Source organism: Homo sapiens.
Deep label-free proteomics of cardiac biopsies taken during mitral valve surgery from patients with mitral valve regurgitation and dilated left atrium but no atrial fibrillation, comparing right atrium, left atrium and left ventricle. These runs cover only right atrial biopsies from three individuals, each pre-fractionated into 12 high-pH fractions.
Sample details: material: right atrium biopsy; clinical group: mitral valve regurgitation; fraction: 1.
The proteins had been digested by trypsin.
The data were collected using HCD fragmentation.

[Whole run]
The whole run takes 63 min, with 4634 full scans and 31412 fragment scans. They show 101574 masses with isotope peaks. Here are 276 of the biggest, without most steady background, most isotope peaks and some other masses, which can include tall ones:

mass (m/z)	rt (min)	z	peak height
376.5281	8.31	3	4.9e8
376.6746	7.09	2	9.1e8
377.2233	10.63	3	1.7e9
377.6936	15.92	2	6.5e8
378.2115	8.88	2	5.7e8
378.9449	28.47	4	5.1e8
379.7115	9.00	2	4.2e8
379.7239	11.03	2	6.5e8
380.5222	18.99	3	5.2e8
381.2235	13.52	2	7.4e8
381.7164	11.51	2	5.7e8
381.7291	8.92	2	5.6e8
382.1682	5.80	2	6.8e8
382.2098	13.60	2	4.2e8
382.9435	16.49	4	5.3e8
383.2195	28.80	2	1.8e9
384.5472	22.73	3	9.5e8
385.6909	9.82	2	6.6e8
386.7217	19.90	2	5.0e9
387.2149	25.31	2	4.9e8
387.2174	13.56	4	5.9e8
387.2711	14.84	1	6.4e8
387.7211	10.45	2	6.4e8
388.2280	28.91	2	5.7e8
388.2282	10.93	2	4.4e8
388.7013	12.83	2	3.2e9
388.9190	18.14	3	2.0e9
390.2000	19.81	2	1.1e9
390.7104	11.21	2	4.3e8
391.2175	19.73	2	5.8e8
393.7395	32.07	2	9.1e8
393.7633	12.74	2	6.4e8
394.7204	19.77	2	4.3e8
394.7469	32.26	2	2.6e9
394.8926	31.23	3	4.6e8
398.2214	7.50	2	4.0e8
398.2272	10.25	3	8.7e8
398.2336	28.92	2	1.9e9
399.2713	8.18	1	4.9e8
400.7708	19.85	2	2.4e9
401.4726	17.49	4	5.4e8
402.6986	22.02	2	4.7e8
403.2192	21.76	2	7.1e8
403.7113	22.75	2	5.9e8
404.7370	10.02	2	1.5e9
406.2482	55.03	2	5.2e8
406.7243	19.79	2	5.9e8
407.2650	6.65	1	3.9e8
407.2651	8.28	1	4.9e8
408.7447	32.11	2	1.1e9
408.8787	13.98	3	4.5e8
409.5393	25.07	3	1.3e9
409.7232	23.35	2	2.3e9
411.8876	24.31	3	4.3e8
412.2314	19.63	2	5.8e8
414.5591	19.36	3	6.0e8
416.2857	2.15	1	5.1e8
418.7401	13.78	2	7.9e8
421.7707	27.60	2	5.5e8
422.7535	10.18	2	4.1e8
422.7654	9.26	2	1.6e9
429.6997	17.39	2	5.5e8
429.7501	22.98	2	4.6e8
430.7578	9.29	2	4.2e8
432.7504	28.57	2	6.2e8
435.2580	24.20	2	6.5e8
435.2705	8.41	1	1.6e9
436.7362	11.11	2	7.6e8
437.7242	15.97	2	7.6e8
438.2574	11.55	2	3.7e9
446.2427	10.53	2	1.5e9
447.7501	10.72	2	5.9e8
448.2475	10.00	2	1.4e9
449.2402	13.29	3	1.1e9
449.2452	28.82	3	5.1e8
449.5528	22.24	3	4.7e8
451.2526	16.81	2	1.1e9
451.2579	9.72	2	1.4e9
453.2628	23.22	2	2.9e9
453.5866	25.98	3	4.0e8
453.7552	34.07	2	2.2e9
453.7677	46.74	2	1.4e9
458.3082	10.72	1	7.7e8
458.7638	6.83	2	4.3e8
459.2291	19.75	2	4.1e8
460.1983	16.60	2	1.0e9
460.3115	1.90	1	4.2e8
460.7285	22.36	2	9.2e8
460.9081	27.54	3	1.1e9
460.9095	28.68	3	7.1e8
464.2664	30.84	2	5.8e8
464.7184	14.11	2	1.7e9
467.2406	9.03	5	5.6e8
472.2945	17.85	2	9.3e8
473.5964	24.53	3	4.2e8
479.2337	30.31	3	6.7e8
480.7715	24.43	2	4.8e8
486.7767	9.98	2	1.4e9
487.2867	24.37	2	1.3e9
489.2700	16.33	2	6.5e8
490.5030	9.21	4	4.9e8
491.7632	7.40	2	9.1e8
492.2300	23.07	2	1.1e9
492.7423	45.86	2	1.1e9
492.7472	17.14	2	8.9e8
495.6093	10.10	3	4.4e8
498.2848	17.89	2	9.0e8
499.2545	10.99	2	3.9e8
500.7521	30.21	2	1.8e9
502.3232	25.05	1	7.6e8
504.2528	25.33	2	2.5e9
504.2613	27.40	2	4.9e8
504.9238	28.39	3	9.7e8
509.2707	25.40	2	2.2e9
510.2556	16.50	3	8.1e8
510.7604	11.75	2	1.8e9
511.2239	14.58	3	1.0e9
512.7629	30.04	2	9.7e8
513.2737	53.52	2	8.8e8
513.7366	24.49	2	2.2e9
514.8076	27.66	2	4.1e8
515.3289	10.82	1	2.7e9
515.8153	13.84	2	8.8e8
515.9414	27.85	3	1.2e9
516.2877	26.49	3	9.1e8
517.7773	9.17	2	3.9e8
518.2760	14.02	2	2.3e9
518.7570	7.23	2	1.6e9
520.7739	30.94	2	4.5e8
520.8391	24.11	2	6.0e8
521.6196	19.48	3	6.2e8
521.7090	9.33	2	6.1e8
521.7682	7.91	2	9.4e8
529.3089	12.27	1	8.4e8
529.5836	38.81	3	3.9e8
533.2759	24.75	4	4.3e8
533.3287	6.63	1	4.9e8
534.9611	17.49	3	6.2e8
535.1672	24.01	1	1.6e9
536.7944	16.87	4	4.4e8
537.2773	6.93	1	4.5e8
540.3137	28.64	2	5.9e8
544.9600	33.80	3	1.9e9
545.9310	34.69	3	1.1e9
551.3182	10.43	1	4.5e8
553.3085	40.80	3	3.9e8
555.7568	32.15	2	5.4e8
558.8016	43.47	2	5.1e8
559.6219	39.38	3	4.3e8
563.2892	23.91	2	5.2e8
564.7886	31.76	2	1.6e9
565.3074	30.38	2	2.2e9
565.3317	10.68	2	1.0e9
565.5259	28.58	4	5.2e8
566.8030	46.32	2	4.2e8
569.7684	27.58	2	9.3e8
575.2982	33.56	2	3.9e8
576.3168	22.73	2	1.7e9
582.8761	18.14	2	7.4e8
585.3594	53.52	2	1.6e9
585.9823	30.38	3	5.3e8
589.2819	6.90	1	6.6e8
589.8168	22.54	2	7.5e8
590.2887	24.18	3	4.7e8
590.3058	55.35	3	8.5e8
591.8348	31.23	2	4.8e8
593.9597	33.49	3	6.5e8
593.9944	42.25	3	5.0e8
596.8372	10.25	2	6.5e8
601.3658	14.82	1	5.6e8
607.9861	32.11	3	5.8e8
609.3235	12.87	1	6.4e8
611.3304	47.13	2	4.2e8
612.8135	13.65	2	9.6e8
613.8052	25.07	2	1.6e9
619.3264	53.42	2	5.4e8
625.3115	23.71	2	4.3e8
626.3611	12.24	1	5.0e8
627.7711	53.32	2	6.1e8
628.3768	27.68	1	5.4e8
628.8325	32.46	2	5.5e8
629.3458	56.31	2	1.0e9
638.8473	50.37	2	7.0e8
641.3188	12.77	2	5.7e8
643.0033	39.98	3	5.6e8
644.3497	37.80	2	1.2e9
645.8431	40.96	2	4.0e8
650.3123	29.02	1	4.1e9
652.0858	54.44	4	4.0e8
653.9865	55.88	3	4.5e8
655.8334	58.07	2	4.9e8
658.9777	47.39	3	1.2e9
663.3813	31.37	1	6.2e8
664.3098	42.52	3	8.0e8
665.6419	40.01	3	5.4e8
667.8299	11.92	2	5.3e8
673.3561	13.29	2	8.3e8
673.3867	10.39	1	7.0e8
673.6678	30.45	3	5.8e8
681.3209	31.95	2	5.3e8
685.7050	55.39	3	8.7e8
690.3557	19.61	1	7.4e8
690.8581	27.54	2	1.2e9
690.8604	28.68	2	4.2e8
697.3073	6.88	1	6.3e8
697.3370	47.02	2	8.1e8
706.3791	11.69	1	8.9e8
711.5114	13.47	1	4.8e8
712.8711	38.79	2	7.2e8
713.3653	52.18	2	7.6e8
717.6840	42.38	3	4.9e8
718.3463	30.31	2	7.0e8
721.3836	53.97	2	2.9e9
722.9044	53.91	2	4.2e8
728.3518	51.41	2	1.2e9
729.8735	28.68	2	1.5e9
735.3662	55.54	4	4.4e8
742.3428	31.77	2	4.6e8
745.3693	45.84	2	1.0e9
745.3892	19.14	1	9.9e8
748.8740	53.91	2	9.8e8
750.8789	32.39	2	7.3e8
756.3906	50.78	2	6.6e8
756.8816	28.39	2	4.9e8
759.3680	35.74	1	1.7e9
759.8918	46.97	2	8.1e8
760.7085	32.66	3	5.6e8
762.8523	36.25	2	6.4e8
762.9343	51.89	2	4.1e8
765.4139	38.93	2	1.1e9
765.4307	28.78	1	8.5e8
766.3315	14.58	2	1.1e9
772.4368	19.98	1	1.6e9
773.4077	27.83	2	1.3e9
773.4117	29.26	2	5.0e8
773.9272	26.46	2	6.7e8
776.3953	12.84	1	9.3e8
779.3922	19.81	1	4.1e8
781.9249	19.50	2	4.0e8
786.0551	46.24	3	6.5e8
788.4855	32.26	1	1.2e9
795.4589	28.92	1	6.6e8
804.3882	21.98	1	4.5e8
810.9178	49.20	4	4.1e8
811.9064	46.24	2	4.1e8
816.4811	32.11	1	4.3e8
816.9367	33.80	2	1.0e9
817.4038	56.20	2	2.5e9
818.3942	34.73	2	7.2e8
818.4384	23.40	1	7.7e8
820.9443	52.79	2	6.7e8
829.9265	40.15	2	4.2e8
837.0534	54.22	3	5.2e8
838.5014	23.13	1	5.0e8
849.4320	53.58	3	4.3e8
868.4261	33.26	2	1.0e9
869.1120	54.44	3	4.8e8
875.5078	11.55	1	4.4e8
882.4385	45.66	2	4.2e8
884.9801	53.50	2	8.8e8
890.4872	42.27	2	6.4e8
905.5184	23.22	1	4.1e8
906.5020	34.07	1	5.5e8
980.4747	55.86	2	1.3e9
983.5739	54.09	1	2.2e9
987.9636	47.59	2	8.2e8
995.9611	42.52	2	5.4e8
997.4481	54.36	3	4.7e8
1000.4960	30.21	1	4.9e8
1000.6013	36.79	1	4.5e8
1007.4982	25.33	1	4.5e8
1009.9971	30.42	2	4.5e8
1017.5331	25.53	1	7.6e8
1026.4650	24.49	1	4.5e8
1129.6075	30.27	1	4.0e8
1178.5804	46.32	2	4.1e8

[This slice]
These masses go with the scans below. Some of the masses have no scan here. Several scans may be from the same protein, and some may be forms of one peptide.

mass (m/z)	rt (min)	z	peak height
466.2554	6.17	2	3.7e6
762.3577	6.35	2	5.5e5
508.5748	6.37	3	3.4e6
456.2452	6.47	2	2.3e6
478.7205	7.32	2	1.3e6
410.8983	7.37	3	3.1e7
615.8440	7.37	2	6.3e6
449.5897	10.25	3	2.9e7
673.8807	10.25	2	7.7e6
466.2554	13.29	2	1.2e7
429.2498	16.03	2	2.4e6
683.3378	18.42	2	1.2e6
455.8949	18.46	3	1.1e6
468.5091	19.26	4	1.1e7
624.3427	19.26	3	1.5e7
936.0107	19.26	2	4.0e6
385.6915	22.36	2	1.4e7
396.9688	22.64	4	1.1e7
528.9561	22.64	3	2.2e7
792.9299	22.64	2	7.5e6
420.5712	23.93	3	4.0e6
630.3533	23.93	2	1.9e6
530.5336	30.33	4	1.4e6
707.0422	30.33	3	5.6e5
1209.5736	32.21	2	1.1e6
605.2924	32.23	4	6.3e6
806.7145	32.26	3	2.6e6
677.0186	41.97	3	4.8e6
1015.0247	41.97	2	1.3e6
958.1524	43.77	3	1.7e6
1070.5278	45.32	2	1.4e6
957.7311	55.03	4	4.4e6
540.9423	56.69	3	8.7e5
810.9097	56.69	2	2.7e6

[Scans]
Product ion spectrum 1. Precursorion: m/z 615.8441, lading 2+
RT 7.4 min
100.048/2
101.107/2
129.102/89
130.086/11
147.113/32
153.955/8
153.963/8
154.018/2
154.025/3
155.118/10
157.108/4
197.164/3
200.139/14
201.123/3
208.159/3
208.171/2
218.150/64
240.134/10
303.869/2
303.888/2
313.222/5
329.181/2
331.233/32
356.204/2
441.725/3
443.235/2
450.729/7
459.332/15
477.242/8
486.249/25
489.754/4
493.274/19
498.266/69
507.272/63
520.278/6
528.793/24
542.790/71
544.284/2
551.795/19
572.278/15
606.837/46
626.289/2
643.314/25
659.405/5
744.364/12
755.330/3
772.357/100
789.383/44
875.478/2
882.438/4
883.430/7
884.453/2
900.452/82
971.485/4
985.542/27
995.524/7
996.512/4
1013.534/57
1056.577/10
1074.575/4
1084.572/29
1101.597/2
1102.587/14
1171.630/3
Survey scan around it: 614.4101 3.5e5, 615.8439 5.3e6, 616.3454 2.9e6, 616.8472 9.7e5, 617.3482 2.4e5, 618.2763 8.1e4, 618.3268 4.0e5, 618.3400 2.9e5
Peak labels: y1 +K = 147.113; y2 +A = 218.150; y3 +L = 331.233; y4 +K = 459.332; y6 +AE = 659.405; y8 +SE = 875.478; y10 +AQ = 1074.575; b3 +RAQ = 356.204; b4 +S = 443.235; b5 +E = 572.278; b6 +A = 643.314; b7 +E = 772.357; b8 +K = 900.452; b8(2+) = 450.729; b9 +L = 1013.534; b9(2+) = 507.272; b10 +A = 1084.572; b10(2+) = 542.790; y1-18 = 129.102; y1-17 = 130.086; y2-18 = 200.139; y2-17 = 201.123; y3-18 = 313.222; b6-17 = 626.289; b7-17 = 755.330; b8-18 = 882.438; b8-17 = 883.430; b8-18(2+) = 441.725; b9-18 = 995.524; b9-17 = 996.512; b9-18(2+) = 498.266; a5 = 544.284; a7 = 744.364; a9 = 985.542; a10 = 1056.577; precursor-18(2+) = 606.837; int AEK = 329.181; imm(K) = 101.107
Potential peptides: {"RAQSEAEKLAK": "very strong"}

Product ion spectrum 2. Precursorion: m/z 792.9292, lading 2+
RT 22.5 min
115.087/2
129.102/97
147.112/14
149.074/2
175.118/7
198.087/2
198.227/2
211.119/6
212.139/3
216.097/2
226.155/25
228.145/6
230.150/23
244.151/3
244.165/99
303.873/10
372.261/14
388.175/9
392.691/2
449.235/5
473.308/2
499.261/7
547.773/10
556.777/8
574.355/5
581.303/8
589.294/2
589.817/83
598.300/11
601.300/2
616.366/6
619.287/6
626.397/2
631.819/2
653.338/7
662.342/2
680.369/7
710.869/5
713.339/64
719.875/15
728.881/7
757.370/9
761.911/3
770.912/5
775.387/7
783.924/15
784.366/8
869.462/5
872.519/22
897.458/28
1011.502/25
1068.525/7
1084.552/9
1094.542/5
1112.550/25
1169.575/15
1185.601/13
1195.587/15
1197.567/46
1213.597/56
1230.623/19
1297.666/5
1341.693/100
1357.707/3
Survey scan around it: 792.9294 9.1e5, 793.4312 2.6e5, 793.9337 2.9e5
Peak labels: y1 +K = 147.112; y2 +P = 244.165; y3 +K = 372.261; y4 +T = 473.308; y5 +T = 574.355; y8 +ALN = 872.519; y12 = 1357.707; b2 +AR = 228.145; b3 +C[Carbamidomethyl] = 388.175; b6 +PLD = 713.339; b7(2+) +A = 392.691; b8 +L = 897.458; b8(2+) = 449.235; b9 +N = 1011.502; b10 +T = 1112.550; b10(2+) = 556.777; b11 +T = 1213.597; b12 +K = 1341.693; b13(2+) +P = 719.875; y1-18 = 129.102; y2-18 = 226.155; b2-17 = 211.119; b10-18 = 1094.542; b10-18(2+) = 547.773; b11-18 = 1195.587; b11-18(2+) = 598.300; b12-18(2+) = 662.342; b13-18(2+) = 710.869; a8 = 869.462; a10 = 1084.552; a11 = 1185.601; precursor-18(2+) = 783.924; int NT-18 = 198.087; int TK-18 = 212.139; int NT = 216.097; int TK = 230.150
Potential peptides: {"ARC[Carbamidomethyl]PLDALNTTKPK": "very strong"}

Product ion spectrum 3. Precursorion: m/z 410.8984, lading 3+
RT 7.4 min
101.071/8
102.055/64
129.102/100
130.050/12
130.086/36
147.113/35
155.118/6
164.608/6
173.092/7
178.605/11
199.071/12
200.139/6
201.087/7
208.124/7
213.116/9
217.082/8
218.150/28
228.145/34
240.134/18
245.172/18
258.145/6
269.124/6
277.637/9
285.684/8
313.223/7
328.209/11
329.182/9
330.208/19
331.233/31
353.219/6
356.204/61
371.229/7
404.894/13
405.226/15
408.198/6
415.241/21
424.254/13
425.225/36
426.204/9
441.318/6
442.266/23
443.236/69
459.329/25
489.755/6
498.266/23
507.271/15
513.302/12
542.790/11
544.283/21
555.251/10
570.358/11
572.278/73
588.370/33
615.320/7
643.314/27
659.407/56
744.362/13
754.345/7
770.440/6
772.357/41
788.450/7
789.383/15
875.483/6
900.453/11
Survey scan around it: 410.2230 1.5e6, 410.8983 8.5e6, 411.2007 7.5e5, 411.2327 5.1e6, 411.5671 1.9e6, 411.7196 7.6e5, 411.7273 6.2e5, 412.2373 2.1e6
Same neutral mass as scan 1, in a different charge state and at about the same time. Shared peaks include scan 1's b9(2+), b10(2+), y1, y2, y3, y4, y6 and y8.
Peak labels: y1 +K = 147.113; y2 +A = 218.150; y3 +L = 331.233; y4 +K = 459.329; y5 +E = 588.370; y6 +A = 659.407; y6(2+) = 330.208; y7 +E = 788.450; y8 +S = 875.483; b2 +RA = 228.145; b3 +Q = 356.204; b3(2+) = 178.605; b4 +S = 443.236; b5 +E = 572.278; b6 +A = 643.314; b7 +E = 772.357; b8 +K = 900.453; b9(2+) +L = 507.271; b10(2+) +A = 542.790; y1-18 = 129.102; y1-17 = 130.086; y2-18 = 200.139; y3-18 = 313.223; y4-18 = 441.318; y5-18 = 570.358; y5-18(2+) = 285.684; y7-18 = 770.440; b4-18 = 425.225; b4-17 = 426.204; b4-18(2+) = 213.116; b5-17 = 555.251; b5-18(2+) = 277.637; b7-18 = 754.345; b9-18(2+) = 498.266; a3 = 328.209; a4 = 415.241; a5 = 544.283; a6 = 615.320; a7 = 744.362; precursor-18(3+) = 404.894; precursor-17(3+) = 405.226; int EA-28 = 173.092; int SE-18 = 199.071; int EA = 201.087; int SE = 217.082; int EK-18 = 240.134; int EK = 258.145; int AEK = 329.182; int EKL-18 = 353.219; int EKL = 371.229; int AEKL = 442.266; imm(Q) = 101.071; imm(E) = 102.055
Potential peptides: {"RAQSEAEKLAK": "very strong"}

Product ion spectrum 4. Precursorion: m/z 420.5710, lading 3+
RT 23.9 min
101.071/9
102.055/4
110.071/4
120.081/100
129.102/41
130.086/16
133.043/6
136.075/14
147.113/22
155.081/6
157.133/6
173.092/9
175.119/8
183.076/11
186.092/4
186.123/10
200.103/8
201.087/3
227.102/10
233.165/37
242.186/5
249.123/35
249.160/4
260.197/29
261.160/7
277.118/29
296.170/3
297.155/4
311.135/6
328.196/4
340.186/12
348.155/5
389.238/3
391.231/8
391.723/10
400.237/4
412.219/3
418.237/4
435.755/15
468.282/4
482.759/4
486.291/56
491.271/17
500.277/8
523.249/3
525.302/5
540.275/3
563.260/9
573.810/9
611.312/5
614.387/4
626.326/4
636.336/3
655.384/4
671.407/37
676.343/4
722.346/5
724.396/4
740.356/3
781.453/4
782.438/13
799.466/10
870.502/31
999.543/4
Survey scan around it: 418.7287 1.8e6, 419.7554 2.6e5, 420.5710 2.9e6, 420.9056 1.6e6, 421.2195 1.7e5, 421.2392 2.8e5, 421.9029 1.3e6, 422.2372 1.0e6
Peak labels: y1 +K = 147.113; y2 +L = 260.197; y3 +E = 389.238; y4 +P = 486.291; y5 +K = 614.387; y6 +G = 671.407; y7 +Q = 799.466; y7(2+) = 400.237; y8 +A = 870.502; y8(2+) = 435.755; y9 +E = 999.543; y9(2+) = 500.277; y10(2+) +F = 573.810; b2 +LF = 261.160; y1-18 = 129.102; y1-17 = 130.086; y2-18 = 242.186; y4-18 = 468.282; y7-18 = 781.453; y7-17 = 782.438; y7-18(2+) = 391.231; y7-17(2+) = 391.723; y9-18(2+) = 491.271; a2 = 233.165; int EA-28 = 173.092; int EA-18 = 183.076; int GK = 186.123; int AQ = 200.103; int EA = 201.087; int PE = 227.102; int FE-28 = 249.123; int FE = 277.118; int PEL = 340.186; int FEA = 348.155; int GKPE = 412.219; imm(Q) = 101.071; imm(E) = 102.055; imm(F) = 120.081
Potential peptides: {"LFEAQGKPELK": "very strong"}

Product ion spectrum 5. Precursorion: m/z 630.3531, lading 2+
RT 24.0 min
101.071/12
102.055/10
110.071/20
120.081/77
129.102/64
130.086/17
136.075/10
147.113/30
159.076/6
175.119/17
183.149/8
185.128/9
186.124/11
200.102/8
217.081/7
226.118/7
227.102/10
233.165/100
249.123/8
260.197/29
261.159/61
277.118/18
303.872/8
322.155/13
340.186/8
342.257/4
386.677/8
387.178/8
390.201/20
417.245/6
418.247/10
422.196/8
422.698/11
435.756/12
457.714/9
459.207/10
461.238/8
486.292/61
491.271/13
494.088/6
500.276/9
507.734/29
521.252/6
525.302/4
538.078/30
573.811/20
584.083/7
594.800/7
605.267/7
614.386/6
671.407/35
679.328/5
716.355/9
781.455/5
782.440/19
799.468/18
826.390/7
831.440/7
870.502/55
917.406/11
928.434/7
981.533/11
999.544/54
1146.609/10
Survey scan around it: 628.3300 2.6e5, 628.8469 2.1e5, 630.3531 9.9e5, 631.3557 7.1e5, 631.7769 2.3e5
The same neutral mass as scan 4, at another charge and at about the same time. Recurring here: that scan's y5, y6, y7, y8, y8(2+), y9, y9(2+) and y10(2+).
Peak labels: y1 +K = 147.113; y2 +L = 260.197; y4 +PE = 486.292; y5 +K = 614.386; y6 +G = 671.407; y7 +Q = 799.468; y8 +A = 870.502; y8(2+) = 435.756; y9 +E = 999.544; y9(2+) = 500.276; y10 +F = 1146.609; y10(2+) = 573.811; b2 +LF = 261.159; b3 +E = 390.201; b4 +A = 461.238; y1-18 = 129.102; y1-17 = 130.086; y7-18 = 781.455; y7-17 = 782.440; y9-18 = 981.533; y9-18(2+) = 491.271; a2 = 233.165; int GK = 186.124; int AQ = 200.102; int PE = 227.102; int FE-28 = 249.123; int FE = 277.118; int PEL = 340.186; imm(Q) = 101.071; imm(E) = 102.055; imm(F) = 120.081
Potential peptides: {"LFEAQGKPELK": "very strong"}

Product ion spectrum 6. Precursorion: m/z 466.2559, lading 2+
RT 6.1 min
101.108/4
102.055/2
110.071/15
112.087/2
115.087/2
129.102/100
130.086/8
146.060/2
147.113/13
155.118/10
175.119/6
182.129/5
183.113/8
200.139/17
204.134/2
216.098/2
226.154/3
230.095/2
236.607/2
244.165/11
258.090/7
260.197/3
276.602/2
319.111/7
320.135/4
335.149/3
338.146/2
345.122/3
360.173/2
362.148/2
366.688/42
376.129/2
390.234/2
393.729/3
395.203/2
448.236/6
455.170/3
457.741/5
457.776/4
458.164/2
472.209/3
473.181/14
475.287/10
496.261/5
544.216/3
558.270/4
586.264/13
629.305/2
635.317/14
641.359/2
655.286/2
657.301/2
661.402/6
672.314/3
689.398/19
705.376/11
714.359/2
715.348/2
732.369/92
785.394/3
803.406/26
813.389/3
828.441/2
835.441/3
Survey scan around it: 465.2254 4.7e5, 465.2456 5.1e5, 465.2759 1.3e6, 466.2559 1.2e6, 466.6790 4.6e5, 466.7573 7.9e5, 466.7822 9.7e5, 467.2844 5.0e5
Peak labels: y1 +K = 147.113; y2 +I = 260.197; y4 +SQ = 475.287; y5 +C[Carbamidomethyl] = 635.317; y6 +P = 732.369; y6(2+) = 366.688; y7 +A = 803.406; b2 +KA = 200.139; b6 = 672.314; b7 +I = 785.394; y1-18 = 129.102; y1-17 = 130.086; y6-18 = 714.359; y6-17 = 715.348; b2-18 = 182.129; b2-17 = 183.113; b6-17 = 655.286; a1 = 101.108; precursor-17(2+) = 457.741; int SQ = 216.098; int PC[Carbamidomethyl]-28 = 230.095; int PC[Carbamidomethyl] = 258.090; int PC[Carbamidomethyl]S = 345.122; int C[Carbamidomethyl]SQ = 376.129; int PC[Carbamidomethyl]SQ = 473.181; int PC[Carbamidomethyl]SQI = 586.264
Potential peptides: {"KAPC[Carbamidomethyl]SQIK": "very strong"}

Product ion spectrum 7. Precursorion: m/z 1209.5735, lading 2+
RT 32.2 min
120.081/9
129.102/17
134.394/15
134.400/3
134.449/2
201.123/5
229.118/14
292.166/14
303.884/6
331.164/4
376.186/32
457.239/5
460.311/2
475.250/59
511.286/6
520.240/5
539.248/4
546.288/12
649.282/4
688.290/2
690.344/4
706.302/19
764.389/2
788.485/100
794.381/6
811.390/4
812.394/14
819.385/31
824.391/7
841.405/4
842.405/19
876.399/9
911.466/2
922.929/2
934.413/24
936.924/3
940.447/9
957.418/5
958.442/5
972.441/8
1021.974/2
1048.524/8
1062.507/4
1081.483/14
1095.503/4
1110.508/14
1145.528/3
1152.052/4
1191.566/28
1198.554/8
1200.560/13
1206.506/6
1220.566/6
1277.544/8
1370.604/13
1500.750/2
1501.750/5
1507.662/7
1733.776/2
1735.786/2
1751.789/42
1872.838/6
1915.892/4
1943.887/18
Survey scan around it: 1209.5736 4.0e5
Peak labels: y5 = 475.250; y6 +A = 546.288; y10 = 957.418; y12 +IQ = 1198.554; y14 +GD = 1370.604; y15 +H = 1507.662; y17 +PF = 1751.789; y17(2+) = 876.399; y18(2+) +K = 940.447; y19(2+) +Y = 1021.974; y20(2+) +F = 1095.503; y21(2+) +I = 1152.052; b2 +DI = 229.118; b3 +F = 376.186; b4 +Y = 539.248; b6 +KP = 764.389; b7 +F = 911.466; b8 +H = 1048.524; b10 +GD = 1220.566; b15 = 1735.786; b16 +H = 1872.838; b16(2+) = 936.924; b17 +A = 1943.887; b17(2+) = 972.441; y1-18 = 129.102; y5-18 = 457.239; y17-18 = 1733.776; a2 = 201.123; a17 = 1915.892; precursor-18(2+) = 1200.560; int YK = 292.166; imm(F) = 120.081
Potential peptides: {"DIFYKPFHGDIQC[Carbamidomethyl]GGHAPGSSK": "very strong"}

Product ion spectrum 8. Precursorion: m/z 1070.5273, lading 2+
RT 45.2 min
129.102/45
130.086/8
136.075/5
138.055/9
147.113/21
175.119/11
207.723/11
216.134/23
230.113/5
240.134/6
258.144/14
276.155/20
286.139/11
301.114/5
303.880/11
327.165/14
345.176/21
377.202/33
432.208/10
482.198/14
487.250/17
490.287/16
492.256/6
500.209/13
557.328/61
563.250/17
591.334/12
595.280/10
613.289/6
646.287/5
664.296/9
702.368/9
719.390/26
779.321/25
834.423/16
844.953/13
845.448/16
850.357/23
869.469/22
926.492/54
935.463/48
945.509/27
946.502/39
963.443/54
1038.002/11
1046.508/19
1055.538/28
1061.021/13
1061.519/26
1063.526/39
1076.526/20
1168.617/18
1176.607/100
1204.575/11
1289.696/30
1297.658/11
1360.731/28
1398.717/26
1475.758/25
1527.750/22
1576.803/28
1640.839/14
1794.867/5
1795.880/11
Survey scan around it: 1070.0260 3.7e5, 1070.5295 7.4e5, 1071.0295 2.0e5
Peak labels: y1 +K = 147.113; y2 +E = 276.155; y5 +PAL = 557.328; y8 +PSQ = 869.469; y9 +G = 926.492; y10 +E = 1055.538; y11 +L = 1168.617; y12 +E = 1297.658; y13 +T = 1398.717; y14 +E = 1527.750; y15 +L = 1640.839; b4 = 301.114; b7 +AGA = 500.209; b8 +L = 613.289; y1-18 = 129.102; y1-17 = 130.086; y2-18 = 258.144; b7-18 = 482.198; b8-18 = 595.280; precursor-18(2+) = 1061.519
Potential peptides: {"AGDGAGALETELEGPSQPALEK": "very strong"}

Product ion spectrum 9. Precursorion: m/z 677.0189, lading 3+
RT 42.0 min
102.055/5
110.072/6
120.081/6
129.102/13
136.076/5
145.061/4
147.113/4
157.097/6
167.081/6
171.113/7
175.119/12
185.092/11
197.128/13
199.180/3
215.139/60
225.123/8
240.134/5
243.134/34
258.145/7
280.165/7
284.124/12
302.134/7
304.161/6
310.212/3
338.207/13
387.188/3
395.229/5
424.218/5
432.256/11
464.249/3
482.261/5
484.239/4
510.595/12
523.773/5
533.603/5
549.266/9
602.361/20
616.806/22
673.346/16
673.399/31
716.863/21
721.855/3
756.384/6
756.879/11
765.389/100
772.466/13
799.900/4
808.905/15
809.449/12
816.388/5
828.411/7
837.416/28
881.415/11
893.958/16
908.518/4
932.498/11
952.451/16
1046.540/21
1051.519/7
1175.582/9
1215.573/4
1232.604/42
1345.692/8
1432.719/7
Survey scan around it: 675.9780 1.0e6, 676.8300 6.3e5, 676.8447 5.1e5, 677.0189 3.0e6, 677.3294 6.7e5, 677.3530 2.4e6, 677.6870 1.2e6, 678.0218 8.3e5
Peak labels: y1 +R = 175.119; y2 +E = 304.161; y3 +K = 432.256; y5 +GL = 602.361; y6 +A = 673.399; y7 +V = 772.466; y8 +C[Carbamidomethyl] = 932.498; y9 +N = 1046.540; y9(2+) = 523.773; y10 +E = 1175.582; y11 +G = 1232.604; y11(2+) = 616.806; y12 +L = 1345.692; y12(2+) = 673.346; y13 +S = 1432.719; y13(2+) = 716.863; y14(2+) +P = 765.389; y15(2+) +S = 808.905; y16(2+) +G = 837.416; y17(2+) +L = 893.958; b2 +EL = 243.134; y11-17 = 1215.573; y14-18(2+) = 756.384; y14-17(2+) = 756.879; y15-18(2+) = 799.900; y16-18(2+) = 828.411; b2-18 = 225.123; b3-18 = 338.207; b4-18 = 395.229; b5-18 = 482.261; a1 = 102.055; a2 = 215.139; int GS = 145.061; int SP-28 = 157.097; int SP-18 = 167.081; int LG = 171.113; int SP = 185.092; int KE-18 = 240.134; int KE = 258.145; int SLGE = 387.188; int PSLGE = 484.239
Potential peptides: {"ELLGSPSLGENC[Carbamidomethyl]VAGLKER": "very strong"}

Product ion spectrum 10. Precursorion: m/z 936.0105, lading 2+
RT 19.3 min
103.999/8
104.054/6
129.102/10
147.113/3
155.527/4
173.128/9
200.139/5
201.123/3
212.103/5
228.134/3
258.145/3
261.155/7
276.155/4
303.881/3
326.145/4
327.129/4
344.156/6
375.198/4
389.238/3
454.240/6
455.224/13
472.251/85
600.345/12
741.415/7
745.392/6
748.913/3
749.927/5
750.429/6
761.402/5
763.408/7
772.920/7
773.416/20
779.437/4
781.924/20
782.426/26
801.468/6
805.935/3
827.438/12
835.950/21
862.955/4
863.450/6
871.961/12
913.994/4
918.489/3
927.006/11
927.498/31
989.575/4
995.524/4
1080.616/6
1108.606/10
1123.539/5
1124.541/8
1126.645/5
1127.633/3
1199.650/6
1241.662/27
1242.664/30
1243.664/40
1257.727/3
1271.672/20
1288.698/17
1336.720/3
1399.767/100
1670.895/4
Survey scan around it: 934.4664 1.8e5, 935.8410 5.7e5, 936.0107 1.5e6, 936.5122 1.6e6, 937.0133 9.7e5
Peak labels: y1 +K = 147.113; y2 +N = 261.155; y3 +N = 375.198; y4 +P = 472.251; y5 +K = 600.345; y6 +Y = 763.408; y14 = 1670.895; y14(2+) = 835.950; b2 +TV = 201.123; b9 = 995.524; b10 +I = 1108.606; b11 +Y = 1271.672; b12 +K = 1399.767; b13(2+) +P = 748.913; b14(2+) +N = 805.935; b15(2+) +N = 862.955; y1-18 = 129.102; y4-18 = 454.240; y4-17 = 455.224; y14-17(2+) = 827.438; a2 = 173.128; a10 = 1080.616; precursor-18(2+) = 927.006; precursor-17(2+) = 927.498; int NI-28 = 200.139; int PN = 212.103; int NI = 228.134; int PNN = 326.145; b15(2+) 13C = 863.450
Potential peptides: {"TVPIREQGNIYKPNNK": "very strong"}

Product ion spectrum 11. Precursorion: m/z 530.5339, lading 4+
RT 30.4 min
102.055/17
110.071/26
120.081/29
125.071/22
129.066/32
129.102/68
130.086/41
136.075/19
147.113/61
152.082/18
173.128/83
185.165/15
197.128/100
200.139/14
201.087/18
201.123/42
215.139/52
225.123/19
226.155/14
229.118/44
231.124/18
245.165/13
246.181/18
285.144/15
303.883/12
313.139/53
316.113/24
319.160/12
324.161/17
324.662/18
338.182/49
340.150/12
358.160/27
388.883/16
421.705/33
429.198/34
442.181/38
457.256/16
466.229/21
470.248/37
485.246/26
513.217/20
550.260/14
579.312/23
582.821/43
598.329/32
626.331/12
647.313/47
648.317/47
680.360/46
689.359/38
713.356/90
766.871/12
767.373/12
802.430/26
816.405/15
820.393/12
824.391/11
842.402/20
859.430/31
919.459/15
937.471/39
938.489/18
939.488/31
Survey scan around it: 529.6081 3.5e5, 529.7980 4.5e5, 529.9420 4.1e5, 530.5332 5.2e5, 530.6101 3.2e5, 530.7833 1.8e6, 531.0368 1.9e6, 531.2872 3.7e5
Peak labels: y1 +K = 147.113; y2 +V = 246.181; y3(2+) +V = 173.128; y7 = 802.430; y8 +H = 939.488; y8(2+) = 470.248; y10(2+) +PK = 582.821; y10(3+) = 388.883; y16(3+) = 626.331; b3 +EID = 358.160; b16(2+) = 937.471; y1-18 = 129.102; y1-17 = 130.086; b2-18 = 225.123; b3-18 = 340.150; a1 = 102.055; a2 = 215.139; int DDVV = 429.198; int VNRD = 485.246; imm(H) = 110.071
Potential peptides: {"EIDLVNRDPKHLNDDVVK": "very strong"}

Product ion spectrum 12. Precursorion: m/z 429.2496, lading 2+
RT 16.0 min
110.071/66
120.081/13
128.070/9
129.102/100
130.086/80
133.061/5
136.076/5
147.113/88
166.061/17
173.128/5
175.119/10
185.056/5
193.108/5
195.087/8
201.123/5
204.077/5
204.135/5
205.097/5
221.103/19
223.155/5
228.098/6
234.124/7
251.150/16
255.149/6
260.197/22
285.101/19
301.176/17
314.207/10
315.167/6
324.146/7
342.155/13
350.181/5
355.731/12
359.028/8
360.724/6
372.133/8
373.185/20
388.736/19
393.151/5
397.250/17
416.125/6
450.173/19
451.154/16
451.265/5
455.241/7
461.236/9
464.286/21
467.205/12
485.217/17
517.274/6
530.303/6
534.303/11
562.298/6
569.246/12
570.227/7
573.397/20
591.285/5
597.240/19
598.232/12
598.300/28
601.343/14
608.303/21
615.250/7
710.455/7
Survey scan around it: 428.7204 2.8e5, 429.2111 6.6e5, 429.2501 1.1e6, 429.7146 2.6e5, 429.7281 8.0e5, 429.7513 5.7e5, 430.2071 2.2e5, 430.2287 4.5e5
Peak labels: y1 +K = 147.113; y2 +I = 260.197; y5 +SLL = 573.397; y6 +H = 710.455; y6(2+) = 355.731; b2 +M[Oxidation]H = 285.101; b3 +S = 372.133; b4 +L = 485.217; b5 +L = 598.300; y1-18 = 129.102; y1-17 = 130.086; b2-64 = 221.103; b4-18 = 467.205; b5-64 = 534.303; precursor-64(2+) = 397.250; int SLL = 314.207; int HSLL = 451.265; imm(H) = 110.071
Potential peptides: {"M[Oxidation]HSLLIK": "very strong"}

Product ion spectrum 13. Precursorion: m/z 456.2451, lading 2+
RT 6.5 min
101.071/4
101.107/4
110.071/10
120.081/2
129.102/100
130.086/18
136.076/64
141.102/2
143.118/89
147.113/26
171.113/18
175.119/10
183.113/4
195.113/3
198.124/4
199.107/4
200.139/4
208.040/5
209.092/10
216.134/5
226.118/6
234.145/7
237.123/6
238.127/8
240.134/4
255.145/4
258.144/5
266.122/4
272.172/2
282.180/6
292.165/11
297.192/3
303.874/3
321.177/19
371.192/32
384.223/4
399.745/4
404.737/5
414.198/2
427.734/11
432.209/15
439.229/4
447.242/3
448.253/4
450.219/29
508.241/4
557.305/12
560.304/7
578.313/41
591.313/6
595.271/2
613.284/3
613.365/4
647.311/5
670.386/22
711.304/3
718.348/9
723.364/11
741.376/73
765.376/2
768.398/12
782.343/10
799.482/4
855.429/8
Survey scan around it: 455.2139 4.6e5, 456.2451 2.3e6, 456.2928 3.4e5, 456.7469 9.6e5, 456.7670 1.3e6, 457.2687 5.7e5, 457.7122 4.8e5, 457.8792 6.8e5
Peak labels: y1 +K = 147.113; y2 +S = 234.145; y3 +S = 321.177; y4 +E = 450.219; y5 +K = 578.313; y6 +Y = 741.376; y6(2+) = 371.192; y7(2+) +L = 427.734; b2 +GL = 171.113; b5 +YKE = 591.313; b7 +SS = 765.376; y1-18 = 129.102; y1-17 = 130.086; y2-18 = 216.134; y4-18 = 432.209; y5-18 = 560.304; y6-18 = 723.364; a2 = 143.118; precursor-18(2+) = 447.242; int KE-18 = 240.134; int KE = 258.144; int YK = 292.165; int YKES = 508.241; imm(K) = 101.107; imm(Y) = 136.076
Potential peptides: {"GLYKESSK": "very strong"}

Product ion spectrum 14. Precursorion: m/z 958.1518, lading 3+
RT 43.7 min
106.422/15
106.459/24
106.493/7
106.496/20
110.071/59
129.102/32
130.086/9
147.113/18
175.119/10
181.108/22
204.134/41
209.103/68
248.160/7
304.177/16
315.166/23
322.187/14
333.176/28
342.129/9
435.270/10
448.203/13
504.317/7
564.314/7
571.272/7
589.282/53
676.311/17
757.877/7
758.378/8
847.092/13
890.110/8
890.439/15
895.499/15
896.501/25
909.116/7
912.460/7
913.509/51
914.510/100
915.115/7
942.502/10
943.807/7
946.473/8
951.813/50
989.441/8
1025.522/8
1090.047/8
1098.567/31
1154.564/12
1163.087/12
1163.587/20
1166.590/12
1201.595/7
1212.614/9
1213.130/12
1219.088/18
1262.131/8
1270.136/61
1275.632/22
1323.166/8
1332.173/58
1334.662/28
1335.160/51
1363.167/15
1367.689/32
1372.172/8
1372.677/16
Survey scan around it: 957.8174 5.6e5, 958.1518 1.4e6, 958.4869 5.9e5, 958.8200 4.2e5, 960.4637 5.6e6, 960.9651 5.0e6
Peak labels: y1 +K = 147.113; y2 +G = 204.134; y3 +E = 333.176; y4 +D = 448.203; y6 +EV = 676.311; y9 +PTD = 989.441; y17(2+) = 1025.522; y18(2+) +E = 1090.047; y19(2+) +E = 1154.564; y20(2+) +E = 1219.088; y21(2+) +L = 1275.632; y22(2+) +L = 1332.173; y23(2+) +A = 1367.689; b2 +HA = 209.103; b3 +L = 322.187; b4 +L = 435.270; b5 +E = 564.314; b12(2+) = 757.877; b18(2+) = 1098.567; b19(2+) +E = 1163.087; b20(2+) +V = 1212.614; b21(2+) +D = 1270.136; b22(2+) +E = 1334.662; b23(2+) +G = 1363.167; y1-18 = 129.102; y1-17 = 130.086; y3-18 = 315.166; y22-18(2+) = 1323.166; b3-18 = 304.177; a2 = 181.108; precursor-18(3+) = 951.813; imm(H) = 110.071; b12(2+) 13C = 758.378; b19(2+) 13C = 1163.587; b22(2+) 13C = 1335.160
Potential peptides: {"HALLEEENRVWHLVRPTDEVDEGK selected as M+1": "very strong"}

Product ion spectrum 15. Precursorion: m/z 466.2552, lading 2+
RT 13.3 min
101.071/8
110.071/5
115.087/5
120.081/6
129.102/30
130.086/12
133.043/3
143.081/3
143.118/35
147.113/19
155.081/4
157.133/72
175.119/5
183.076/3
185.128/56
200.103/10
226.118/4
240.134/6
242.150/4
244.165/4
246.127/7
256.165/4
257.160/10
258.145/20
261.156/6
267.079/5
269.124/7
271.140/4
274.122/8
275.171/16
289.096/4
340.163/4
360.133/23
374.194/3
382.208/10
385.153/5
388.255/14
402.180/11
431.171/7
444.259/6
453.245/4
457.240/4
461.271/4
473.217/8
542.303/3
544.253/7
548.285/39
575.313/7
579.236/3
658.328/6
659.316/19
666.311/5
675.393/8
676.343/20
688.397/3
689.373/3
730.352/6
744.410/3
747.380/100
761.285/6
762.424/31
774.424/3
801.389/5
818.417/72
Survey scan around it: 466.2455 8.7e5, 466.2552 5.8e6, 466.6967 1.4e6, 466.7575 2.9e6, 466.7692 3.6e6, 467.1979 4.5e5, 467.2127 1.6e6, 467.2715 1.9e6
Peak labels: y1 +K = 147.113; y2 +Q = 275.171; y3 +I = 388.255; y4 +C[Carbamidomethyl] = 548.285; y5 +Q = 676.343; y6 +A = 747.380; y6(2+) = 374.194; y7 +A = 818.417; b2 +LA = 185.128; b3 +A = 256.165; b5 +QC[Carbamidomethyl] = 544.253; y1-18 = 129.102; y1-17 = 130.086; y2-18 = 257.160; y2-17 = 258.145; y5-17 = 659.316; y6-17 = 730.352; y7-17 = 801.389; a2 = 157.133; int AA-28 = 115.087; int AA = 143.081; int AQ = 200.103; int IQ = 242.150; int C[Carbamidomethyl]I-28 = 246.127; int AAQ = 271.140; int C[Carbamidomethyl]I = 274.122; int QC[Carbamidomethyl] = 289.096; int AQC[Carbamidomethyl] = 360.133; int QC[Carbamidomethyl]I = 402.180; int AAQC[Carbamidomethyl] = 431.171; int AQC[Carbamidomethyl]I = 473.217; imm(Q) = 101.071; imm(C(cam)) = 133.043
Potential peptides: {"LAAQC[Carbamidomethyl]IQK": "very strong"}

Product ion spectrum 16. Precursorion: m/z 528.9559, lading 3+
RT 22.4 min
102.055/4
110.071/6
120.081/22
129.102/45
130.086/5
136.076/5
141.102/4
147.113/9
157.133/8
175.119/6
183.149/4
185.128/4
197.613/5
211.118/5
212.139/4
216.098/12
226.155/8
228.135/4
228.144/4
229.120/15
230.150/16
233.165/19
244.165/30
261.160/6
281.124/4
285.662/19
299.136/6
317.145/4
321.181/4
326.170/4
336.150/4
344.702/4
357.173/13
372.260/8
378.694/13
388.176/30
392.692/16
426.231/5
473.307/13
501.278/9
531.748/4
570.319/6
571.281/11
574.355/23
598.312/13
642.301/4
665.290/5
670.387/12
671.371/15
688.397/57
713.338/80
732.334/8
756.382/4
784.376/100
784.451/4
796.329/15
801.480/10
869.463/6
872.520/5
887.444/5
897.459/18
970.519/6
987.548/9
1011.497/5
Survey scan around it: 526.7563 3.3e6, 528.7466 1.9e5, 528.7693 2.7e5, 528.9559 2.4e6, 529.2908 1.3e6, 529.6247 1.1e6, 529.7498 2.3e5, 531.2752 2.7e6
Same neutral mass as scan 2, in a different charge state and at about the same time. Shared peaks include that scan's b8, b9, y1, y2, y3, y4, y5 and y8.
Peak labels: y1 +K = 147.113; y2 +P = 244.165; y3 +K = 372.260; y4 +T = 473.307; y5 +T = 574.355; y6 +N = 688.397; y6(2+) = 344.702; y7 +L = 801.480; y8 +A = 872.520; y9 +D = 987.548; b2 +AR = 228.144; b3 +C[Carbamidomethyl] = 388.176; b5 +PL = 598.312; b6 +D = 713.338; b6(2+) = 357.173; b7 +A = 784.376; b7(2+) = 392.692; b8 +L = 897.459; b9 +N = 1011.497; y1-18 = 129.102; y1-17 = 130.086; y2-18 = 226.155; y6-18 = 670.387; y6-17 = 671.371; y7-17 = 784.451; y9-17 = 970.519; b2-17 = 211.118; a5 = 570.319; a7 = 756.382; a8 = 869.463; int AL-28 = 157.133; int AL = 185.128; int TK-18 = 212.139; int NT = 216.098; int LN = 228.135; int LD = 229.120; int TK = 230.150; int NTT-18 = 299.136; int NTT = 317.145; int PLD = 326.170
Potential peptides: {"ARC[Carbamidomethyl]PLDALNTTKPK": "very strong"}

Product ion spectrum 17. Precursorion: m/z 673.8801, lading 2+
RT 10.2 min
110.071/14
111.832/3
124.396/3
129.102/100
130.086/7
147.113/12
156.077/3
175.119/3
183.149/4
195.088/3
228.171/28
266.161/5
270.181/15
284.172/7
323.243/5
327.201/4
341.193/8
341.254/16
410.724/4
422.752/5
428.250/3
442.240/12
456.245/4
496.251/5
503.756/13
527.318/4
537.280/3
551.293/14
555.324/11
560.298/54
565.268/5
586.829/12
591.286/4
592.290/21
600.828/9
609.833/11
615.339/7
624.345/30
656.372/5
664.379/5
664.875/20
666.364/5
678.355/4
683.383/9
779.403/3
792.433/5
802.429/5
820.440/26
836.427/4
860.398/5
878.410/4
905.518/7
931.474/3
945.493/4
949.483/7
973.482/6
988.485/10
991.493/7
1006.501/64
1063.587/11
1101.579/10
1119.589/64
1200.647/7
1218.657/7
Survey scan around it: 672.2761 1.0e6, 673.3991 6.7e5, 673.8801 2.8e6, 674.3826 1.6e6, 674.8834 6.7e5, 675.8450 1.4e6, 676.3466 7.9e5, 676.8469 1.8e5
Peak labels: y1 +K = 147.113; y2 +H = 284.172; y3 +G = 341.193; y4 +T = 442.240; y5 +L = 555.324; y6 +Q = 683.383; y7 +H = 820.440; y7(2+) = 410.724; y8 +E = 949.483; y9 +G = 1006.501; y9(2+) = 503.756; y10 +I = 1119.589; y10(2+) = 560.298; y11(2+) +K = 624.345; b2 +VK = 228.171; b3 +I = 341.254; b5 +GE = 527.318; b6 +H = 664.379; b7 +Q = 792.433; b8 +L = 905.518; b10 +TG = 1063.587; b11 +H = 1200.647; b11(2+) = 600.828; y1-18 = 129.102; y1-17 = 130.086; y2-18 = 266.161; y7-18 = 802.429; y8-18 = 931.474; y9-18 = 988.485; y10-18 = 1101.579; y10-18(2+) = 551.293; y11-18(2+) = 615.339; b3-18 = 323.243; precursor-18(2+) = 664.875; int GH = 195.088; int KIGE = 428.250; imm(H) = 110.071
Potential peptides: {"VKIGEHQLTGHK": "very strong"}

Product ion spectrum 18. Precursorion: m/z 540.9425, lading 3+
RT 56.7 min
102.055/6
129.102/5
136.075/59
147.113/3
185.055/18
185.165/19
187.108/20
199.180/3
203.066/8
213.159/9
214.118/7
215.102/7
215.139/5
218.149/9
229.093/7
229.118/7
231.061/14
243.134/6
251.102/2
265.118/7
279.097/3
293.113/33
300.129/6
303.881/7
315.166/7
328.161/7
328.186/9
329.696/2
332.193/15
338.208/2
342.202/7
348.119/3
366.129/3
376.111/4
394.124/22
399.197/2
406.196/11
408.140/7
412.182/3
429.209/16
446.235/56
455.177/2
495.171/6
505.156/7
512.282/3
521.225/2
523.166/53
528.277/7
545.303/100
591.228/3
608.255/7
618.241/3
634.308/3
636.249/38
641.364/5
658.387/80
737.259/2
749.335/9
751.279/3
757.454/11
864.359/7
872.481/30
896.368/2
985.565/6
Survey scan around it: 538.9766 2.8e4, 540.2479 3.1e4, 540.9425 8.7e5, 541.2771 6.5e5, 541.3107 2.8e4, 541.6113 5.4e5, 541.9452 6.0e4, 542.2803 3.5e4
Peak labels: y1 +K = 147.113; y2 +A = 218.149; y3 +N = 332.193; y4 +N = 446.235; y5 +V = 545.303; y6 +L = 658.387; y6(2+) = 329.696; y7 +V = 757.454; y8 +D = 872.481; y9 +I = 985.565; b2 +DD = 231.061; b3 +Y = 394.124; b4 +E = 523.166; b5 +L = 636.249; b6 +I = 749.335; b7 +D = 864.359; y1-18 = 129.102; y3-17 = 315.166; y4-17 = 429.209; y5-17 = 528.277; y6-17 = 641.364; b3-18 = 376.111; b4-18 = 505.156; b5-18 = 618.241; a2 = 203.066; a3 = 366.129; a4 = 495.171; a5 = 608.255; int VL-28 = 185.165; int DV-28 = 187.108; int VL = 213.159; int VN = 214.118; int DV = 215.102; int EL-28 = 215.139; int NN = 229.093; int ID = 229.118; int EL = 243.134; int DY-28 = 251.102; int YE-28 = 265.118; int DY = 279.097; int YE = 293.113; int NNA = 300.129; int VNN = 328.161; int IDV = 328.186; int LID = 342.202; int VNNA = 399.197; int YEL = 406.196; int DYE = 408.140; int DYEL = 521.225; imm(E) = 102.055; imm(Y) = 136.075
Potential peptides: {"DDYELIDVLVNNAK": "very strong"}

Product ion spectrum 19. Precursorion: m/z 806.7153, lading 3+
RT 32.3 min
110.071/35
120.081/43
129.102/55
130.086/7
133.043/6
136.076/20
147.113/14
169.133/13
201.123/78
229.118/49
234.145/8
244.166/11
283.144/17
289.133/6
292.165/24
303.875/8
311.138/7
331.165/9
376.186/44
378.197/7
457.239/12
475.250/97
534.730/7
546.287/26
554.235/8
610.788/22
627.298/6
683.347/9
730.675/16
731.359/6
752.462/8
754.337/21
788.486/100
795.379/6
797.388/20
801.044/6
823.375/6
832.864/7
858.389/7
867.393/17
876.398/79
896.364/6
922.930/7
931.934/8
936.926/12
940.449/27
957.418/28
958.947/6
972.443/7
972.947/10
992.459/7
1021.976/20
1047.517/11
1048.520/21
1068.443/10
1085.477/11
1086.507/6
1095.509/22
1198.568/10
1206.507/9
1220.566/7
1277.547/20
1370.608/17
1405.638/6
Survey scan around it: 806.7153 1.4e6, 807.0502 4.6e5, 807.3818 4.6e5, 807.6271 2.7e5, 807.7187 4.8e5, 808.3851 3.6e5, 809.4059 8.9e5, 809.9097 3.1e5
Same neutral mass as scan 7, at another charge and at about the same time. Shared peaks include scan 7's y6, y10, y12, y14, y17(2+), y18(2+), y19(2+) and y20(2+).
Peak labels: y1 +K = 147.113; y2 +S = 234.145; y4 +GS = 378.197; y5 +P = 475.250; y6 +A = 546.287; y7 +H = 683.347; y9 +GG = 797.388; y10 +C[Carbamidomethyl] = 957.418; y11 +Q = 1085.477; y12 +I = 1198.568; y14 +GD = 1370.608; y15(2+) +H = 754.337; y17(2+) +PF = 876.398; y18(2+) +K = 940.449; y19(2+) +Y = 1021.976; y20(2+) +F = 1095.509; y20(3+) = 730.675; b2 +DI = 229.118; b3 +F = 376.186; b8 = 1048.520; b10 +GD = 1220.566; b10(2+) = 610.788; b12(2+) +IQ = 731.359; b16(2+) = 936.926; b17(2+) +A = 972.443; y1-18 = 129.102; y1-17 = 130.086; y5-18 = 457.239; y11-17 = 1068.443; y11-17(2+) = 534.730; y17-18(2+) = 867.393; y18-17(2+) = 931.934; y20-18(2+) = 1086.507; a2 = 201.123; precursor-17(3+) = 801.044; int FY-28 = 283.144; int YK = 292.165; int FY = 311.138; int PFHGD = 554.235; imm(H) = 110.071; imm(F) = 120.081; imm(C(cam)) = 133.043; imm(Y) = 136.076; b17(2+) 13C = 972.947
Potential peptides: {"DIFYKPFHGDIQC[Carbamidomethyl]GGHAPGSSK": "very strong"}

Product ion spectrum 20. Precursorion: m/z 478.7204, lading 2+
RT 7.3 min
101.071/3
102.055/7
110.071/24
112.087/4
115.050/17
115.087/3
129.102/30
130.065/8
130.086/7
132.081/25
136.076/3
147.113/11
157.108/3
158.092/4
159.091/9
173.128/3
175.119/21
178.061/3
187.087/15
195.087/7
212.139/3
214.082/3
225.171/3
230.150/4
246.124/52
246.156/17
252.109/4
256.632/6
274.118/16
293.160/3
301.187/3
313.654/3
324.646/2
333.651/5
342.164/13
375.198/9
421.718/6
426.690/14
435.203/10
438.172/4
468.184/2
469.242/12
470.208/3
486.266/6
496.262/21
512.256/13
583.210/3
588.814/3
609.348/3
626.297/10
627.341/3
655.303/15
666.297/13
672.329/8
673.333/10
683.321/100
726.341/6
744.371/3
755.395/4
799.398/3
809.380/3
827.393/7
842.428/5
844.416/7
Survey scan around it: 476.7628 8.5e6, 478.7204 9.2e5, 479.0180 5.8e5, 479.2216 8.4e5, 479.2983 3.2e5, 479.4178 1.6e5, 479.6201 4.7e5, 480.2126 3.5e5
Peak labels: y1 +R = 175.119; y2 +A = 246.156; y3 +E = 375.198; y4 +H = 512.256; y4(2+) = 256.632; y5 +N = 626.297; y5(2+) = 313.654; y6 +G = 683.321; y6(2+) = 342.164; y7(2+) +W = 435.203; b2 +SW = 274.118; y1-18 = 157.108; y1-17 = 158.092; y6-17 = 666.297; y6-17(2+) = 333.651; y7-17(2+) = 426.690; a2 = 246.124; precursor-17(2+) = 470.208; int NH = 252.109; int GNHE = 438.172; imm(E) = 102.055; imm(H) = 110.071; imm(R-17) = 112.087; imm(W) = 159.091
Potential peptides: {"SWGNHEAR": "very strong"}

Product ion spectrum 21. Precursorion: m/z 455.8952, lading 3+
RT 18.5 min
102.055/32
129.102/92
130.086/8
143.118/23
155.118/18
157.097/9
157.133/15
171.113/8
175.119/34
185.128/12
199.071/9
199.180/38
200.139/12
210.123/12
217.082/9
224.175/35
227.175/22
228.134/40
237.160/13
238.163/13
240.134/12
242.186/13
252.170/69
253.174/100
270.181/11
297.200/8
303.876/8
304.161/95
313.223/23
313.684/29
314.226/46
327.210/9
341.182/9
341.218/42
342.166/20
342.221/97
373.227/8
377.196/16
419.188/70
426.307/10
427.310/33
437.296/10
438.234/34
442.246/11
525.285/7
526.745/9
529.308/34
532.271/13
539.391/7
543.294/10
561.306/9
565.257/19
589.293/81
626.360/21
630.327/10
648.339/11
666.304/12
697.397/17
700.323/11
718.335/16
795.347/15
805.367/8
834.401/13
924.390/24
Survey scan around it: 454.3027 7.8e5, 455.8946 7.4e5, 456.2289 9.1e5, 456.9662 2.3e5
Peak labels: y1 +R = 175.119; y2 +E = 304.161; y3 +D = 419.188; y4 +I = 532.271; y5 +G = 589.293; y6 +E = 718.335; y7 +S = 805.367; b2 +KL = 242.186; b3 +M = 373.227; b5 +ST = 561.306; b6 +S = 648.339; b8 +EG = 834.401; y6-18 = 700.323; b2-18 = 224.175; b4-18 = 442.246; b5-18 = 543.294; b6-18 = 630.327; imm(E) = 102.055
Potential peptides: {"KLMSTSEGIDER": "very strong"}

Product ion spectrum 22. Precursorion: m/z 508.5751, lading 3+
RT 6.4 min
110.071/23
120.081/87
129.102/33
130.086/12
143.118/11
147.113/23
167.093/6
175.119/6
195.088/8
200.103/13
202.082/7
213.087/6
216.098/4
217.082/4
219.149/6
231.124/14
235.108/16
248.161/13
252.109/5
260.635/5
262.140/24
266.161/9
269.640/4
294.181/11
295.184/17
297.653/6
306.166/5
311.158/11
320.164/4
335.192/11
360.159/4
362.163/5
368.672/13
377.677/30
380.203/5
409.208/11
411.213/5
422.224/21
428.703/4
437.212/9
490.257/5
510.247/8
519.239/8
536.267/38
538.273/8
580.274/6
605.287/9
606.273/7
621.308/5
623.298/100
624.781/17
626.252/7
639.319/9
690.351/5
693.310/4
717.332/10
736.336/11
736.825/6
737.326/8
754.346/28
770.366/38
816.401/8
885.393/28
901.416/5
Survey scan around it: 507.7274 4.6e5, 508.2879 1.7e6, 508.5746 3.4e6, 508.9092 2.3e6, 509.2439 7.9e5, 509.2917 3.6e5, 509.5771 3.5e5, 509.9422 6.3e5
Peak labels: y1 +K = 147.113; y2 +T = 248.161; y3 +S = 335.192; y4 +S = 422.224; y5 +N = 536.267; y6 +S = 623.298; y7 +F = 770.366; y8 +D = 885.393; b2 +KH = 266.161; b3 +N = 380.203; b5 +TG = 538.273; b5(2+) = 269.640; b6 +T = 639.319; b6(2+) = 320.164; b7 +D = 754.346; b7(2+) = 377.677; b8 +F = 901.416; y1-18 = 129.102; y1-17 = 130.086; y5-17 = 519.239; y6-18 = 605.287; y6-17 = 606.273; b5-18(2+) = 260.635; b6-18 = 621.308; b6-18(2+) = 311.158; b7-18 = 736.336; b7-17 = 737.326; b7-18(2+) = 368.672; int SN = 202.082; int NT = 216.098; int TD = 217.082; int FS = 235.108; int HN = 252.109; imm(H) = 110.071; imm(F) = 120.081
Potential peptides: {"KHNTGTDFSNSSTK": "very strong"}

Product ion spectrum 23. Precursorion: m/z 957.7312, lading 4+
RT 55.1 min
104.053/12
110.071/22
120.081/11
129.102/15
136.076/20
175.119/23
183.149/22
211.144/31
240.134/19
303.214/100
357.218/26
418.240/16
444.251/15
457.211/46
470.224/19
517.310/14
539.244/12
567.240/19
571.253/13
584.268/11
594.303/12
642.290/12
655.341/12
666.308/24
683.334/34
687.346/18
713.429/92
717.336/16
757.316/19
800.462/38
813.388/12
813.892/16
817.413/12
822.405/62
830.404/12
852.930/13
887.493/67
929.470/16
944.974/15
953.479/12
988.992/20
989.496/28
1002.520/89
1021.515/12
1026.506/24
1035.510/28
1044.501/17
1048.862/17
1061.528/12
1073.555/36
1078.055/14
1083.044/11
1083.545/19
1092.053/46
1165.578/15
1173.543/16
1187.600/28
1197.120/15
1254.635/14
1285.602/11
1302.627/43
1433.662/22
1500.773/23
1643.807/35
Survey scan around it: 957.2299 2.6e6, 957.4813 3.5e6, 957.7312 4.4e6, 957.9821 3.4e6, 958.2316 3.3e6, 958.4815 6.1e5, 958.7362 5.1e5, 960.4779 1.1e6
Peak labels: none made
Potential peptides: no confident match

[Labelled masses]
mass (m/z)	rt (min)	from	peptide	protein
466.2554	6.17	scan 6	KAPC[Carbamidomethyl]SQIK	MYO18B
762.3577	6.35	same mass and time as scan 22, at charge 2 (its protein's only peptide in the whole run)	KHNTGTDFSNSSTK	VCPIP1 (rests on one peptide)
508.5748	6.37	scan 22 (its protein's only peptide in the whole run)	KHNTGTDFSNSSTK	VCPIP1 (rests on one peptide)
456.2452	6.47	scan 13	GLYKESSK	SKIC3
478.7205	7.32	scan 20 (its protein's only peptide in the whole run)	SWGNHEAR	WDR62 (rests on one peptide)
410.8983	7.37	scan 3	RAQSEAEKLAK	MSN
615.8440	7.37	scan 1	RAQSEAEKLAK	MSN
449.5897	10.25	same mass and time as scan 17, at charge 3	VKIGEHQLTGHK	PRKAA2
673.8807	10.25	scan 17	VKIGEHQLTGHK	PRKAA2
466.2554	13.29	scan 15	LAAQC[Carbamidomethyl]IQK	MYO18B
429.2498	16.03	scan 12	M[Oxidation]HSLLIK	COPA
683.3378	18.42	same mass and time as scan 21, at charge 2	KLMSTSEGIDER	MYO18B
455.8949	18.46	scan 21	KLMSTSEGIDER	MYO18B
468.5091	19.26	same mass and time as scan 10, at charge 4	TVPIREQGNIYKPNNK	CAV1
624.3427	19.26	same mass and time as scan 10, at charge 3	TVPIREQGNIYKPNNK	CAV1
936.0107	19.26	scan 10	TVPIREQGNIYKPNNK	CAV1
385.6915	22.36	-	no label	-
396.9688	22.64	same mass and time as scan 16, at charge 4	ARC[Carbamidomethyl]PLDALNTTKPK	PRKAA2
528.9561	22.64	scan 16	ARC[Carbamidomethyl]PLDALNTTKPK	PRKAA2
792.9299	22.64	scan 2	ARC[Carbamidomethyl]PLDALNTTKPK	PRKAA2
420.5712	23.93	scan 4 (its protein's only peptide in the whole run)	LFEAQGKPELK	PDRG1 (rests on one peptide)
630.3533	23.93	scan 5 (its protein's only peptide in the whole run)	LFEAQGKPELK	PDRG1 (rests on one peptide)
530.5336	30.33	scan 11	EIDLVNRDPKHLNDDVVK	CAV1
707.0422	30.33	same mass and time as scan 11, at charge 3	EIDLVNRDPKHLNDDVVK	CAV1
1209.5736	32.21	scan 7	DIFYKPFHGDIQC[Carbamidomethyl]GGHAPGSSK	PLXNB2
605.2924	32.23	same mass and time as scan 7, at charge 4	DIFYKPFHGDIQC[Carbamidomethyl]GGHAPGSSK	PLXNB2
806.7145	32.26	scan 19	DIFYKPFHGDIQC[Carbamidomethyl]GGHAPGSSK	PLXNB2
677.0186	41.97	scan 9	ELLGSPSLGENC[Carbamidomethyl]VAGLKER	MYO18B
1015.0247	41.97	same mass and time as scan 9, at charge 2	ELLGSPSLGENC[Carbamidomethyl]VAGLKER	MYO18B
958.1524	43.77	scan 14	HALLEEENRVWHLVRPTDEVDEGK selected as M+1	PLXNB2
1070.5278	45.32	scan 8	AGDGAGALETELEGPSQPALEK	MYO18B
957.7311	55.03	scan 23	no label	-
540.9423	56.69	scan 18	DDYELIDVLVNNAK	SKIC3
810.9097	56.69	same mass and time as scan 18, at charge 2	DDYELIDVLVNNAK	SKIC3

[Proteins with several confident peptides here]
- Scans 2, 16 and 17: 2 peptides of 5'-AMP-activated protein kinase catalytic subunit alpha-2 (PRKAA2, P54646). These scans cover residues 30-41 and 380-393 of its 552 residues.
- Scans 6, 8, 9, 15 and 21: 5 peptides of Unconventional myosin-XVIIIb (MYO18B, Q8IUG5). These scans cover residues 452-473, 1174-1181, 1283-1294, 1364-1371 and 1671-1689 of its 2567 residues.
- Scans 7, 14 and 19: 2 peptides of Plexin-B2 (PLXNB2, O15031). These scans cover residues 339-360 and 1579-1602 of its 1838 residues.
- Scans 10 and 11: 2 peptides of Caveolin-1 (CAV1, Q03135). These scans cover residues 15-30 and 48-65 of its 178 residues.
- Scans 13 and 18: 2 peptides of Superkiller complex protein 3 (SKIC3, Q6PGP7). These scans cover residues 1065-1072 and 1534-1547 of its 1564 residues.